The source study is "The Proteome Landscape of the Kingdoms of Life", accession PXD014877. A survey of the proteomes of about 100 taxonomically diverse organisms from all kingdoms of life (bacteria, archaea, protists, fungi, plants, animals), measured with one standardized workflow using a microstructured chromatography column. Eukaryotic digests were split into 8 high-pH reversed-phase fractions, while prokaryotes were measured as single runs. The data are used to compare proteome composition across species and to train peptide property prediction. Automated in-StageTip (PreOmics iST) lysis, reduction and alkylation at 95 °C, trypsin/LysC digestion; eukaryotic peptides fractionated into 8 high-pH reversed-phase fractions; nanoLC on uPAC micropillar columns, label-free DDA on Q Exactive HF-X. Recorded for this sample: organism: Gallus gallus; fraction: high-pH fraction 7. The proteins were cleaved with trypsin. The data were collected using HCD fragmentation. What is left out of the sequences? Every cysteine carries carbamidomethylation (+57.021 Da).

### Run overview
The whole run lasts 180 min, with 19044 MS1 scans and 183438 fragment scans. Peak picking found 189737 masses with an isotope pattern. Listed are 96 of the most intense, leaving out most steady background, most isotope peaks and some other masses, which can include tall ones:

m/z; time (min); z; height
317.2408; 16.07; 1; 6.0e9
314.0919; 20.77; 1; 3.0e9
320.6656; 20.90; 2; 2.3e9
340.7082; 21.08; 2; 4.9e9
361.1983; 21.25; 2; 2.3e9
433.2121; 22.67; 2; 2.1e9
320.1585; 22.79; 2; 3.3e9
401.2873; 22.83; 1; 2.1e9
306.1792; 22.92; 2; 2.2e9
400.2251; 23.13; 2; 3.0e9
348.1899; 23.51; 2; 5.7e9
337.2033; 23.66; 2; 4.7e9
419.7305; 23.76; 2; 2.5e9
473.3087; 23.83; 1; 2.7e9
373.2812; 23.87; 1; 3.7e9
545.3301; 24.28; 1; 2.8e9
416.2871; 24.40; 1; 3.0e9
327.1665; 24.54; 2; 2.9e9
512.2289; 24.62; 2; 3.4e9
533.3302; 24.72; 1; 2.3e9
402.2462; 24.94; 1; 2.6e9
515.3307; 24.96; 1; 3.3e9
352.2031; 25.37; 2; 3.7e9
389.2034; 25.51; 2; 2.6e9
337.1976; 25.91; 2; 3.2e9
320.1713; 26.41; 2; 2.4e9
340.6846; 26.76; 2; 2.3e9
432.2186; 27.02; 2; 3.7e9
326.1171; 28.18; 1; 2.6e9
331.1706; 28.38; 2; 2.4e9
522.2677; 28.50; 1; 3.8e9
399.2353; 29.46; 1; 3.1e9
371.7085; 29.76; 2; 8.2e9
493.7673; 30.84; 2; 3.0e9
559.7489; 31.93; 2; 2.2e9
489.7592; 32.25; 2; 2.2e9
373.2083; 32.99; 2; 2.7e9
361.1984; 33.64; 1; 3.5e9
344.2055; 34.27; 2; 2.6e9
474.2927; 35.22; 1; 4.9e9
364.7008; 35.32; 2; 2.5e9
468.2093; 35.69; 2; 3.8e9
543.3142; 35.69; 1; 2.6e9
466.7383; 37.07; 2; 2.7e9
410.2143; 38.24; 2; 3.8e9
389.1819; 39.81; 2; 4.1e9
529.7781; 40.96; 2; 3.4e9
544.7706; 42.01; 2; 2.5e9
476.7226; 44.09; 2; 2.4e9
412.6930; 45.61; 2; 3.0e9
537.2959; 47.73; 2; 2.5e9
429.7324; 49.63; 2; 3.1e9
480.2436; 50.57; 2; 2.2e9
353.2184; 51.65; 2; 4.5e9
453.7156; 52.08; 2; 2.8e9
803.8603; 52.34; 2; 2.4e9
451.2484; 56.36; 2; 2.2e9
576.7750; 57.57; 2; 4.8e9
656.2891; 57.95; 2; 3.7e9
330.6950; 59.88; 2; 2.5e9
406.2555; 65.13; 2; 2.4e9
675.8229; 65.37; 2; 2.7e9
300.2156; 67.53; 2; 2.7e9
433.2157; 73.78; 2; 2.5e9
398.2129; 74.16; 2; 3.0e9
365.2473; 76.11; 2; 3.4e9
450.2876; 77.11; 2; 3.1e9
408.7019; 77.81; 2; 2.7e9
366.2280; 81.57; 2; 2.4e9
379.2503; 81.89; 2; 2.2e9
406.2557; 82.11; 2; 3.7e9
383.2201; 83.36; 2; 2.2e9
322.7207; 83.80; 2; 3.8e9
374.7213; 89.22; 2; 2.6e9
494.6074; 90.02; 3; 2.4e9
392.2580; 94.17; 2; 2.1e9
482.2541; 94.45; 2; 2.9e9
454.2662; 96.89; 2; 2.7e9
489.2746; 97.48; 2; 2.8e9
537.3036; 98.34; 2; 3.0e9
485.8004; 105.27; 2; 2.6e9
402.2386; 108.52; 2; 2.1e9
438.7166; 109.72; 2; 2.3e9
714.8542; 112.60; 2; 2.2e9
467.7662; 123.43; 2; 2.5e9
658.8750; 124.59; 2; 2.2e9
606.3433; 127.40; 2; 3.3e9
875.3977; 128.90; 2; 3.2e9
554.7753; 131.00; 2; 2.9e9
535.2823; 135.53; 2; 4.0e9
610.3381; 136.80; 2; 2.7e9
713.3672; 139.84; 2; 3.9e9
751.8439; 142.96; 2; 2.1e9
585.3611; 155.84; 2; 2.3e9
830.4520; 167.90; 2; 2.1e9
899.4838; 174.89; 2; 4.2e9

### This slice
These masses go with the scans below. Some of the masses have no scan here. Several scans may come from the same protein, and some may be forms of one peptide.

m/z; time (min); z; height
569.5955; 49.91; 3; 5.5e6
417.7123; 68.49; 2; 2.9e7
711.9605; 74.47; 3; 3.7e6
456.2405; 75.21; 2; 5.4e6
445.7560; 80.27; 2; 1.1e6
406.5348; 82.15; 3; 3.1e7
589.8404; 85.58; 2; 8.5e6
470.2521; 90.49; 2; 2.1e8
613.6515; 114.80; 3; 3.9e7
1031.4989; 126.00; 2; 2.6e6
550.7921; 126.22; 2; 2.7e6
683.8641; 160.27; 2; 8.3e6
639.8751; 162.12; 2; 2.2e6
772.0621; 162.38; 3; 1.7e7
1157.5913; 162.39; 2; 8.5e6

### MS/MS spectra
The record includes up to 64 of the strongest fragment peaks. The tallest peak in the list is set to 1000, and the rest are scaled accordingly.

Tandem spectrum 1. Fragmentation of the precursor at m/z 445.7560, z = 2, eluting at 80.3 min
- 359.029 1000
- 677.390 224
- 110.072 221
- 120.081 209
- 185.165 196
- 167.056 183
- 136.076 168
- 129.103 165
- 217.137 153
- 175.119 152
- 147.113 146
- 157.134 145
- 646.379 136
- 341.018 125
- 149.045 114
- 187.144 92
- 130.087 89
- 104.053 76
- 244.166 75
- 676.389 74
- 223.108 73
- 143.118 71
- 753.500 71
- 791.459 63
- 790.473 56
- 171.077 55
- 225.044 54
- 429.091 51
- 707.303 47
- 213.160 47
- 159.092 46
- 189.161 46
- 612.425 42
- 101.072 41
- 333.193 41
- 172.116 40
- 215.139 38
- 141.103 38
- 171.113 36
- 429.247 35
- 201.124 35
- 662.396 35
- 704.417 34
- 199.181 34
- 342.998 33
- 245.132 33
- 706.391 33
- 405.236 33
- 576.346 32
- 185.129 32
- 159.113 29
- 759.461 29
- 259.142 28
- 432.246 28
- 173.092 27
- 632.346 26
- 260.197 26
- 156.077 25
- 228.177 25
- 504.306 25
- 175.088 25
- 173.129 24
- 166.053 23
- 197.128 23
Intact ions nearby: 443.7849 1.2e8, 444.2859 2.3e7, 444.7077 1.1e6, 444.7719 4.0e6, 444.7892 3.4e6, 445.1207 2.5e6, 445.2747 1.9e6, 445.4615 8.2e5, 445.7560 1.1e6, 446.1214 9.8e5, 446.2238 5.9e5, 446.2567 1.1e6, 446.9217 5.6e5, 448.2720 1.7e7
Interpreted peaks: 147.113 -> y1 +K | 244.166 -> y2 +P | 432.246 -> y4 +TS | 646.379 -> y6 +TL | 759.461 -> y7 +L | 245.132 -> b2 +ML | 129.103 -> y1-H2O | 130.087 -> y1-NH3 | 217.137 -> a2 | 104.053 -> imm(M)
Assignment: MLTLTSPK
P(correct): 80%
Other possibilities: none of these, 20%

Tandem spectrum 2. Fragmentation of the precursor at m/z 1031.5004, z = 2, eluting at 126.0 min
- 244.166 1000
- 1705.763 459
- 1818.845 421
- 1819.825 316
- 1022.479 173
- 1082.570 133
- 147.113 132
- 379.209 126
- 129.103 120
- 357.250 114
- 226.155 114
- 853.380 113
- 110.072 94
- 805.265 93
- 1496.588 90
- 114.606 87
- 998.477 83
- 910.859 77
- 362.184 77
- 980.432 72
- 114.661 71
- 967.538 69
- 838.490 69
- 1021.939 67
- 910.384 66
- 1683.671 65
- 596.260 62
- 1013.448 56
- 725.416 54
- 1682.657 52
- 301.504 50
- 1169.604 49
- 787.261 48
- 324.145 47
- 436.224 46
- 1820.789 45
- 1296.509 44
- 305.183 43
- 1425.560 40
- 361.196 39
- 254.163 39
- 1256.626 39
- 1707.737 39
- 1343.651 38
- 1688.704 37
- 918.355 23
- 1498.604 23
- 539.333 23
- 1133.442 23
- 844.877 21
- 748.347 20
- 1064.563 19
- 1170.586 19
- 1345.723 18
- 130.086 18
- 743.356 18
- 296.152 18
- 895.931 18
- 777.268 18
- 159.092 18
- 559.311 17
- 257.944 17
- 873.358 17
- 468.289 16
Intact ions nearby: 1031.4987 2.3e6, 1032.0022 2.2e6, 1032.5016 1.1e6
Interpreted peaks: 147.113 -> y1 +K | 244.166 -> y2 +P | 357.250 -> y3 +I | 559.311 -> y5 +SD | 980.432 -> y9 | 254.163 -> b2 +RP | 468.289 -> b4 +TL | 539.333 -> b5 +A | 725.416 -> b6 +W | 838.490 -> b7 +L | 967.538 -> b8 +E | 1082.570 -> b9 +D | 1169.604 -> b10 +S | 1256.626 -> b11 +S | 1343.651 -> b12 +S | 1705.763 -> b15 +CSD | 853.380 -> b15^2 | 1818.845 -> b16 +I | 129.103 -> y1-H2O | 130.086 -> y1-NH3 | 226.155 -> y2-H2O | 895.931 -> y16-H2O^2 | 1064.563 -> b9-H2O | 743.356 -> b13-H2O^2 | 1688.704 -> b15-NH3 | 844.877 -> b15-NH3^2 | 1022.479 -> precursor-H2O^2 | 159.092 -> imm(W)
Assignment: RPTLAWLEDSSSCSDIPK
P(correct): 99%

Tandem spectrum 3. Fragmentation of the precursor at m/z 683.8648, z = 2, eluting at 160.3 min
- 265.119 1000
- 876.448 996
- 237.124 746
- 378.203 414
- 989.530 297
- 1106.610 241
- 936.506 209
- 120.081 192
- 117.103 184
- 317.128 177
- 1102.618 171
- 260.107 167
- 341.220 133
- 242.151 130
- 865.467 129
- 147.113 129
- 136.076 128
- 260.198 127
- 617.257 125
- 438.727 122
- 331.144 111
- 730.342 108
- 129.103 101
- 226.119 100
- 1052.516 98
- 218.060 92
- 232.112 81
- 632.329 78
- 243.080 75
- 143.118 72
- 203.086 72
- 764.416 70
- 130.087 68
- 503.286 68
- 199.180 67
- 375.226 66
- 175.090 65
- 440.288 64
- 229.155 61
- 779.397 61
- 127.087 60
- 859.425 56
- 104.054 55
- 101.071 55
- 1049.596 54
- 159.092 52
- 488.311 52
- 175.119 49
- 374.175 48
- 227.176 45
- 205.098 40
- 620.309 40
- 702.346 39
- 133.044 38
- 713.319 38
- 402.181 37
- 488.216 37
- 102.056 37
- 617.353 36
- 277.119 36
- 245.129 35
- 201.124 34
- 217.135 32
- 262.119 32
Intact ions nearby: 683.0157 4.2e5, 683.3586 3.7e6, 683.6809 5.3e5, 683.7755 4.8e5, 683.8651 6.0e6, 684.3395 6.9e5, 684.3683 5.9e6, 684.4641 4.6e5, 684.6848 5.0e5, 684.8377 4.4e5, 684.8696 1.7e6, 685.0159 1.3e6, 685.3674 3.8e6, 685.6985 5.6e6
Interpreted peaks: 147.113 -> y1 +K | 260.198 -> y2 +L | 503.286 -> y4 +NE | 632.329 -> y5 +E | 779.397 -> y6 +F | 876.448 -> y7 +P | 438.727 -> y7^2 | 989.530 -> y8 +L | 1102.618 -> y9 +I | 265.119 -> b2 +TY | 378.203 -> b3 +I | 129.103 -> y1-H2O | 130.087 -> y1-NH3 | 859.425 -> y7-NH3 | 237.124 -> a2 | 199.180 -> internal IL-CO | 217.135 -> internal PF-CO | 227.176 -> internal IL | 245.129 -> internal PF | 277.119 -> internal FE | 374.175 -> internal PFE | 488.216 -> internal PFEN | 617.257 -> internal PFENE | 730.342 -> internal PFENEL | 102.056 -> imm(E) | 120.081 -> imm(F) | 136.076 -> imm(Y)
Assignment: TYILPFENELK
P(correct): 99%

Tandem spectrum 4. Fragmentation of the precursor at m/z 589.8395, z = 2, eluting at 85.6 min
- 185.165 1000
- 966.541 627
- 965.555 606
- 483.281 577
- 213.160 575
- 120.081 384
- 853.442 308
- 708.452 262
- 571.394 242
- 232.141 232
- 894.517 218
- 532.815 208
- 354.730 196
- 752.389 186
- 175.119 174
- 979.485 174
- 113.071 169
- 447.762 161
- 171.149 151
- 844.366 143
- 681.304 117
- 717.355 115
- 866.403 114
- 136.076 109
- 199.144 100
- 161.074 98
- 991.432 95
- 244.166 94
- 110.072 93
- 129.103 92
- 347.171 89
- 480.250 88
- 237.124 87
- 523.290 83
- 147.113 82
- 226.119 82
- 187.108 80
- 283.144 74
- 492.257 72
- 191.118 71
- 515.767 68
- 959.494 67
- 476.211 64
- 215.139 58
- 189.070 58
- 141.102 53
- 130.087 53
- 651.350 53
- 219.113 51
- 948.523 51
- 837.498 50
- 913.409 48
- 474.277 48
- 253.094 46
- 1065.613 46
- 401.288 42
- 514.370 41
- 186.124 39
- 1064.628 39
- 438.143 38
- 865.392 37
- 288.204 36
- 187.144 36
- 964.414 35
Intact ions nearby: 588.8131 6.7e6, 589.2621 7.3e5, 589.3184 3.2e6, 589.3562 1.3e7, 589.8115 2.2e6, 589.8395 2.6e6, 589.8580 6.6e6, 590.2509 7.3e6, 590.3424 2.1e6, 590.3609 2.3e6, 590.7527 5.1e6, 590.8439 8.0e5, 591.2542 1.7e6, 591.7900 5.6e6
Interpreted peaks: 147.113 -> y1 +K | 523.290 -> y5 | 651.350 -> y6 +Q | 752.389 -> y7 +T | 853.442 -> y8 +T | 966.541 -> y9 +I | 1065.613 -> y10 +V | 213.160 -> b2 +LV | 129.103 -> y1-H2O | 130.087 -> y1-NH3 | 948.523 -> y9-H2O | 185.165 -> a2 | 136.076 -> imm(Y)
Assignment: LVITTQGGYVK
P(correct): 99%

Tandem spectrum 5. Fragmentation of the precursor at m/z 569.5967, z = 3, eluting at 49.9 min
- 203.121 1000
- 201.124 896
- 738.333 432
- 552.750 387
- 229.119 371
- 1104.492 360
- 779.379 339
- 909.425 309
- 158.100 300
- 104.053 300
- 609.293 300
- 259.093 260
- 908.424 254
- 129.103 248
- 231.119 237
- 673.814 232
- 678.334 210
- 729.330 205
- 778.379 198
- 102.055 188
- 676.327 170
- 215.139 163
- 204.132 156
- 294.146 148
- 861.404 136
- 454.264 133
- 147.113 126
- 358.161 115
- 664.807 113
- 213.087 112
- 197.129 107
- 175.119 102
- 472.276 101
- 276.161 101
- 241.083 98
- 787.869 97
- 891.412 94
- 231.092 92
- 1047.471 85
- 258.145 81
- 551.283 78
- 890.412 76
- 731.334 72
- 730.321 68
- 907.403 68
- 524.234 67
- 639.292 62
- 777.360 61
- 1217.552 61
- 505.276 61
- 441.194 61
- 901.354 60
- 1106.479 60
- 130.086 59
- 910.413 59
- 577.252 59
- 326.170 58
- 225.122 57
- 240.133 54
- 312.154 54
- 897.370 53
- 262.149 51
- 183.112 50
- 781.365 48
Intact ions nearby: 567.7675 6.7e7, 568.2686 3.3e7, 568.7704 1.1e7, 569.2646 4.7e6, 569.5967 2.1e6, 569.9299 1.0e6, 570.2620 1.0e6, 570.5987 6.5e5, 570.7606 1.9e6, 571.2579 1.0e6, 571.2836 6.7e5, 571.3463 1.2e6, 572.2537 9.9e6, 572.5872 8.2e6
Interpreted peaks: 147.113 -> y1 +K | 204.132 -> y2 +G | 861.404 -> y8 | 1047.471 -> y10 +GE | 524.234 -> y10^2 | 1104.492 -> y11 +G | 552.750 -> y11^2 | 609.293 -> y12^2 +I | 673.814 -> y13^2 +E | 738.333 -> y14^2 +E | 787.869 -> y15^2 +V | 231.119 -> b2 +MV | 129.103 -> y1-H2O | 130.086 -> y1-NH3 | 664.807 -> y13-H2O^2 | 729.330 -> y14-H2O^2 | 203.121 -> a2 | 201.124 -> internal VE-CO | 229.119 -> internal VE | 241.083 -> internal EE-H2O | 259.093 -> internal EE | 358.161 -> internal VEE | 102.055 -> imm(E) | 104.053 -> imm(M)
Assignment: MVEEIGGEGEREGEGK via the M+1 peak
P(correct): 90%

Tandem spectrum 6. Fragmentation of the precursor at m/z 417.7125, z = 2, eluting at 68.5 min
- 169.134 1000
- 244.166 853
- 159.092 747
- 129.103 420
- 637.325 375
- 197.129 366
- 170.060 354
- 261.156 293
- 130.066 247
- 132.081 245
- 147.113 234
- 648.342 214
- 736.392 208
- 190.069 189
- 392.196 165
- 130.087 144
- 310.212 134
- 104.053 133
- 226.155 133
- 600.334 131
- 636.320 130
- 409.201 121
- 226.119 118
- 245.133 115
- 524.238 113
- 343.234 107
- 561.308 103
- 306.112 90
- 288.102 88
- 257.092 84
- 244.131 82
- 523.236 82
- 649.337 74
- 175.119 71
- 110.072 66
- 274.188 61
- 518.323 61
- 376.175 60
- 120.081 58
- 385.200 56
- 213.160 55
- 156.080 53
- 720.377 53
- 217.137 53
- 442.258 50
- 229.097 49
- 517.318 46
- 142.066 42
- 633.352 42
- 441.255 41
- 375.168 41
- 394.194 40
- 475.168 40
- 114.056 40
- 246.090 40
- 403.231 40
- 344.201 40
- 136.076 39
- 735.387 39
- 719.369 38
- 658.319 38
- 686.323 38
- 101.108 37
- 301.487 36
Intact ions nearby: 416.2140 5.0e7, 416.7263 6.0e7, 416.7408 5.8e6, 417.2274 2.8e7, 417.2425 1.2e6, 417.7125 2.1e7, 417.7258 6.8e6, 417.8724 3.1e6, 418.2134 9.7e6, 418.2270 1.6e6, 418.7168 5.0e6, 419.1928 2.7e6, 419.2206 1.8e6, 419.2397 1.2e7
Interpreted peaks: 147.113 -> y1 +K | 244.166 -> y2 +P | 343.234 -> y3 +V | 561.308 -> y5 +SM | 648.342 -> y6 +S | 129.103 -> y1-H2O | 130.087 -> y1-NH3 | 226.155 -> y2-H2O | 409.201 -> precursor-NH3^2 | 288.102 -> internal SSM-H2O | 306.112 -> internal SSM | 101.108 -> imm(K) | 104.053 -> imm(M) | 159.092 -> imm(W)
Assignment: WSSMVPK
P(correct): 98%

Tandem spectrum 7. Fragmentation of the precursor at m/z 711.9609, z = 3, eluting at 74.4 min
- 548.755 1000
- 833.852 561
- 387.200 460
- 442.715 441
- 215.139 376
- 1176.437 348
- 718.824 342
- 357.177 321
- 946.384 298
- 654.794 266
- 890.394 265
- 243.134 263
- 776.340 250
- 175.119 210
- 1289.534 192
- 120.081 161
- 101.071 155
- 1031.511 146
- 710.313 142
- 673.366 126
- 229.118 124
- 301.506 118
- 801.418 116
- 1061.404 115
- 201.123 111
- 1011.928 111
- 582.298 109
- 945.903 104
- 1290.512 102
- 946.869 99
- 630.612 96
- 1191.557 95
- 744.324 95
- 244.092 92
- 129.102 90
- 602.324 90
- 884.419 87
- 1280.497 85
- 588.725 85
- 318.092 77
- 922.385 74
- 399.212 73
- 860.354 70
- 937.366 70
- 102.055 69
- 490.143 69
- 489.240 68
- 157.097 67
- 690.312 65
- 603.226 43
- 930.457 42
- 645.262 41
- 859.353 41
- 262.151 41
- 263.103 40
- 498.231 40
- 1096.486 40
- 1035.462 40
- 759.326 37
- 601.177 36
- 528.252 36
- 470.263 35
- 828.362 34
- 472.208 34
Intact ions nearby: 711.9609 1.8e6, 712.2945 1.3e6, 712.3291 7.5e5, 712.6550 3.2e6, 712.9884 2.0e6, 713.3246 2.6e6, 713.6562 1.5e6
Interpreted peaks: 175.119 -> y1 +R | 262.151 -> y2 +S | 399.212 -> y3 +H | 528.252 -> y4 +E | 744.324 -> y6 +SE | 859.353 -> y7 +D | 946.384 -> y8 +S | 1061.404 -> y9 +D | 1176.437 -> y10 +D | 588.725 -> y10^2 | 1289.534 -> y11 +L | 645.262 -> y11^2 | 759.326 -> y13^2 +DL | 860.354 -> y15^2 +SD | 243.134 -> b2 +LE | 937.366 -> y17-H2O^2 | 215.139 -> a2 | 318.092 -> internal DSD | 102.055 -> imm(E)
Assignment: LEGDSDDLLDDSDSEEHSR
P(correct): 99%

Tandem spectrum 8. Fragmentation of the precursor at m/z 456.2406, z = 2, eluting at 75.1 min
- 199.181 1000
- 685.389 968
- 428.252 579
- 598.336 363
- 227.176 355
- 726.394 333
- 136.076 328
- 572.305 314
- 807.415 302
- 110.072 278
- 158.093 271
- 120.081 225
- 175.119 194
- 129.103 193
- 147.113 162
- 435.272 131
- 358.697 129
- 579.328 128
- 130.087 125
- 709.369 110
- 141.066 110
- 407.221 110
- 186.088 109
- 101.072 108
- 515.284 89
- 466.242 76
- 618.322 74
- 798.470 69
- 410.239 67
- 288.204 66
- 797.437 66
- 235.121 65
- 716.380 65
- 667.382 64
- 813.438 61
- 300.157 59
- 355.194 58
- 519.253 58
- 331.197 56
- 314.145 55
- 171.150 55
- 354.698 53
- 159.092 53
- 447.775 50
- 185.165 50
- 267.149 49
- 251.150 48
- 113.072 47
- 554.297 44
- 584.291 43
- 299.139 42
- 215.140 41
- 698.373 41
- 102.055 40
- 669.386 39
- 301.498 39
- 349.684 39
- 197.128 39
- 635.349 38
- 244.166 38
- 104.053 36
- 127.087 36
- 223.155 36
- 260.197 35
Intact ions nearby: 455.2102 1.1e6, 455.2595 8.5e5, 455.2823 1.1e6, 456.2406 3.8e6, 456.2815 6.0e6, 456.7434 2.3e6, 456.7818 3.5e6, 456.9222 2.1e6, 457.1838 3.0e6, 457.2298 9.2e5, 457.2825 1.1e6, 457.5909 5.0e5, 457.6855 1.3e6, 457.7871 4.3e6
Interpreted peaks: 175.119 -> y1 +R | 288.204 -> y2 +L | 435.272 -> y3 +F | 598.336 -> y4 +Y | 726.394 -> y5 +Q | 797.437 -> y6 +A | 186.088 -> b2 +NA | 314.145 -> b3 +Q | 709.369 -> y5-NH3 | 158.093 -> a2 | 101.072 -> imm(Q) | 120.081 -> imm(F) | 136.076 -> imm(Y)
Assignment: NAQYFLR
P(correct): 99%

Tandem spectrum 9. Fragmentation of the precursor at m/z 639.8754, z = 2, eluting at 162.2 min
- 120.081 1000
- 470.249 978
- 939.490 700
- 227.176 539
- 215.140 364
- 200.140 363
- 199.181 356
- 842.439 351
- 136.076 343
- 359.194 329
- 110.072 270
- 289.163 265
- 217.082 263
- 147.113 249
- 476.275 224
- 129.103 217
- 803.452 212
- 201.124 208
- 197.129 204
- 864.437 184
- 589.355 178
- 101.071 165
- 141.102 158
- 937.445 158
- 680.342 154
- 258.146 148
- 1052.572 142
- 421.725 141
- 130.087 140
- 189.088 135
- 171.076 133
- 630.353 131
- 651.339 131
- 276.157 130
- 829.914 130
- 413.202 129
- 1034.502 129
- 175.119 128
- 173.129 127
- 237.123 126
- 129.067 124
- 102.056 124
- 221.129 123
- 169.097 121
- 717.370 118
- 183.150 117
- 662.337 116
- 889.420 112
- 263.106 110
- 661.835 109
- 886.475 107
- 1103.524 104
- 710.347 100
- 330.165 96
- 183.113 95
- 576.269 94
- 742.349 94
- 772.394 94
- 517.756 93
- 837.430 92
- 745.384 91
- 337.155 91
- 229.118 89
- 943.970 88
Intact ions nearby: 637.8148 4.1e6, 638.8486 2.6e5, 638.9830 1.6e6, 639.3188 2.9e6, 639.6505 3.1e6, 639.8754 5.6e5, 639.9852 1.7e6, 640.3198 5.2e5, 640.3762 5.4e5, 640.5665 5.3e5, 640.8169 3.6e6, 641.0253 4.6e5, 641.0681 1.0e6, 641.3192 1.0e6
Interpreted peaks: 175.119 -> y1 +R | 289.163 -> y2 +N | 630.353 -> y5 +ILD | 745.384 -> y6 +D | 842.439 -> y7 +P | 421.725 -> y7^2 | 939.490 -> y8 +P | 470.249 -> y8^2 | 1052.572 -> y9 +L | 227.176 -> b2 +IL | 199.181 -> a2 | 651.339 -> internal PPDILD
Assignment: ILLPPDILDNR
P(correct): 99%

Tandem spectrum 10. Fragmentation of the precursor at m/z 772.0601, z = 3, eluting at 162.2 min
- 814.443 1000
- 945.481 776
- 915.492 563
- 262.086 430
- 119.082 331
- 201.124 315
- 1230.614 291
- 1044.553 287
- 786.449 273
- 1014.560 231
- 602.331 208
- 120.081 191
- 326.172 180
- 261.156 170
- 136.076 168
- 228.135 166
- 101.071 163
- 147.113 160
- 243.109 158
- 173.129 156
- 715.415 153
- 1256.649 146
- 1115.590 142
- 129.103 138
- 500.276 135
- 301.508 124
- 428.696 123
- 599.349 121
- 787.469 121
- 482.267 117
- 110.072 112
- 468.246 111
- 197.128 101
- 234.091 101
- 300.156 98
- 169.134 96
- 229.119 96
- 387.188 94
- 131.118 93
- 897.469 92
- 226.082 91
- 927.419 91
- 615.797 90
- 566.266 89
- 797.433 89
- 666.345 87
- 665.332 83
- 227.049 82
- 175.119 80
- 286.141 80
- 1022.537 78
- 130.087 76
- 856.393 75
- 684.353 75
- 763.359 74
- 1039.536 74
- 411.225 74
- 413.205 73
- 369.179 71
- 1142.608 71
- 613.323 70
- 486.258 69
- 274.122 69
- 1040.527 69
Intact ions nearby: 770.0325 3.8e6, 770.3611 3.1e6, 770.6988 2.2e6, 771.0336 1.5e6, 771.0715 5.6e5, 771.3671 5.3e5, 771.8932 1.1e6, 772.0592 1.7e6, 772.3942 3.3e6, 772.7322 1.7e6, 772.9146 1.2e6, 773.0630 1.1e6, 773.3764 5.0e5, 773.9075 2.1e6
Interpreted peaks: 147.113 -> y1 +K | 261.156 -> y2 +N | 602.331 -> y5 +NNL | 715.415 -> y6 +L | 786.449 -> y7 +A | 915.492 -> y8 +E | 1014.560 -> y9 +V | 1142.608 -> y10 +Q | 1256.649 -> y11 +N | 262.086 -> b2 +TC | 129.103 -> y1-H2O | 130.087 -> y1-NH3 | 897.469 -> y8-H2O | 856.393 -> b8-H2O | 927.419 -> b9-H2O | 1040.527 -> b10-H2O | 234.091 -> a2 | 300.156 -> internal VEA | 326.172 -> internal PVE | 413.205 -> internal PVES | 613.323 -> internal PVESLS | 101.071 -> imm(Q)
Assignment: TCPVESLSAINQVEALNNLNK
P(correct): 99%

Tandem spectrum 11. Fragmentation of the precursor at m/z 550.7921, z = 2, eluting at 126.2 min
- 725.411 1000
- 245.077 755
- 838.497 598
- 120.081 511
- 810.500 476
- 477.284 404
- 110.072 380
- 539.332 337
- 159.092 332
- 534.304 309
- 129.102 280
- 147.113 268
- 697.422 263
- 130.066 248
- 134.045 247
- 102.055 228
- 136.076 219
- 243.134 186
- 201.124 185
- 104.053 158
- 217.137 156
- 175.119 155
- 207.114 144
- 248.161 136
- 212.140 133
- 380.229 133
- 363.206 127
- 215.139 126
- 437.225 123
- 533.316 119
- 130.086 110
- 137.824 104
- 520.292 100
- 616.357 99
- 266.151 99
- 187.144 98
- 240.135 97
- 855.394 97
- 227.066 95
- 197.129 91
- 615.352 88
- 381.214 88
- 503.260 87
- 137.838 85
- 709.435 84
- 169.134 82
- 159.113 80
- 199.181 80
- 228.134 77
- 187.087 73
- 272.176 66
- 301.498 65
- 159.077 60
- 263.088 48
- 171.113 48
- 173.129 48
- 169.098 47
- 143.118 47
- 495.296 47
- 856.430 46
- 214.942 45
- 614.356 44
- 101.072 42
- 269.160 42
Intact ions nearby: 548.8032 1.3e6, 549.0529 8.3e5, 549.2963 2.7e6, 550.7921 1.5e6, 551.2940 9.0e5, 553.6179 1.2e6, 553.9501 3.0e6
Compared with scan 2, the neutral mass is about 961.42 Da lighter. Shared peaks include scan 2's b5, b6 and b7.
Interpreted peaks: 134.045 -> y1 +D | 263.088 -> y2 +E | 539.332 -> b5 | 725.411 -> b6 +W | 363.206 -> b6^2 | 838.497 -> b7 +L | 245.077 -> y2-H2O | 810.500 -> a7 | 102.055 -> imm(E) | 159.092 -> imm(W)
Assignment: RPTLAWLED
P(correct): 95%

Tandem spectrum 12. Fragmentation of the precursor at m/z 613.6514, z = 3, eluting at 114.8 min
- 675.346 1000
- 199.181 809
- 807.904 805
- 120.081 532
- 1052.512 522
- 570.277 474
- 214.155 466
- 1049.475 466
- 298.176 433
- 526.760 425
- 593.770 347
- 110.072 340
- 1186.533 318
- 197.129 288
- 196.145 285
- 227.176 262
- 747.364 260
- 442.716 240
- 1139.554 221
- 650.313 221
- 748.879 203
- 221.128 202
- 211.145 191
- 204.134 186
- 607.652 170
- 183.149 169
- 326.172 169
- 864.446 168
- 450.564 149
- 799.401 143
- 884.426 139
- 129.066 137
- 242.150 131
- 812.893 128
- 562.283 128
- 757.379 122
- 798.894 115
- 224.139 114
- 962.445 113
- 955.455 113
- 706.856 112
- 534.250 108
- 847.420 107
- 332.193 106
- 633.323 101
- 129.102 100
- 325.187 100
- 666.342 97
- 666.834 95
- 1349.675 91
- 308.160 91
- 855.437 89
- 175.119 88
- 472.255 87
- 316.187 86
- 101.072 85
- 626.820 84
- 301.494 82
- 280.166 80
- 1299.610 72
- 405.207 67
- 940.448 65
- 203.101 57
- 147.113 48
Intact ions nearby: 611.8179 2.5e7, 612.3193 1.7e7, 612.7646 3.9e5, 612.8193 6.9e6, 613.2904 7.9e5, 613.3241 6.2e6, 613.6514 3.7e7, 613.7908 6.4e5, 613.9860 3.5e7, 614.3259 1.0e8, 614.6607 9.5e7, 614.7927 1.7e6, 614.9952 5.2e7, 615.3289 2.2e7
Interpreted peaks: 175.119 -> y1 +R | 405.207 -> y3 +TE | 534.250 -> y4 +E | 633.323 -> y5 +V | 747.364 -> y6 +N | 884.426 -> y7 +H | 442.716 -> y7^2 | 955.455 -> y8 +A | 1052.512 -> y9 +P | 526.760 -> y9^2 | 1139.554 -> y10 +S | 570.277 -> y10^2 | 626.820 -> y11^2 +L | 1349.675 -> y12 +P | 675.346 -> y12^2 | 748.879 -> y13^2 +F | 799.401 -> y14^2 +T | 242.150 -> b2 +QI | 308.160 -> y5-H2O^2 | 666.342 -> y12-H2O^2 | 666.834 -> y12-NH3^2 | 847.420 -> y15-NH3^2 | 224.139 -> b2-H2O | 325.187 -> b3-H2O | 326.172 -> b3-NH3 | 472.255 -> b4-H2O | 101.072 -> a1 | 214.155 -> a2 | 607.652 -> precursor-H2O^3 | 183.149 -> internal PL-CO | 211.145 -> internal PL | 280.166 -> internal PLS-H2O | 298.176 -> internal PLS | 110.072 -> imm(H) | 120.081 -> imm(F)
Assignment: QITFPLSPAHNVETER
P(correct): 99%
Probable co-eluting peptide: LLTTILHSDGDLTEQGK, 3+, precursor 614.33. Ions: 147.113 -> y1 | 204.134 -> y2 | 227.176 -> b2 | 332.193 -> y3 | 562.283 -> y5 | 962.445 -> y9 | 1049.475 -> y10 | 1186.533 -> y11

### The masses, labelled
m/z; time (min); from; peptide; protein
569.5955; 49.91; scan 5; MVEEIGGEGEREGEGK via the M+1 peak; -
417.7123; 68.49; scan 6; WSSMVPK; BIRC6
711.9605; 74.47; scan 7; LEGDSDDLLDDSDSEEHSR; BIRC6
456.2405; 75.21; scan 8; NAQYFLR; BIRC6
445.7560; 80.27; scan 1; MLTLTSPK (uncertain); BIRC6, if the peptide is right
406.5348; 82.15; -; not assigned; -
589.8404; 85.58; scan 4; LVITTQGGYVK; BIRC6
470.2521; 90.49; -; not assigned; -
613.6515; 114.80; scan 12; QITFPLSPAHNVETER; BIRC6
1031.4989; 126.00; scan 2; RPTLAWLEDSSSCSDIPK; BIRC6
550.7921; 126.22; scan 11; RPTLAWLED; BIRC6
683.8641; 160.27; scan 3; TYILPFENELK; BIRC6
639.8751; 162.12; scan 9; ILLPPDILDNR; BIRC6
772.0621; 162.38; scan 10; TCPVESLSAINQVEALNNLNK; BIRC6
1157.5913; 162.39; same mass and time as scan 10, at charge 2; TCPVESLSAINQVEALNNLNK; BIRC6

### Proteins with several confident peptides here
- Scans 2, 3, 4, 6, 7, 8, 9, 10, 11 and 12: 10 peptides of Dual E2 ubiquitin-conjugating enzyme/E3 ubiquitin-protein ligase BIRC6 (BIRC6, A0A8V0XP61). These scans cover residues 196-232, 449-455, 494-514, 603-613, 646-656, 886-901, 1642-1652 and 1712-1718 of its 4626 residues. Scan 1 may belong here too.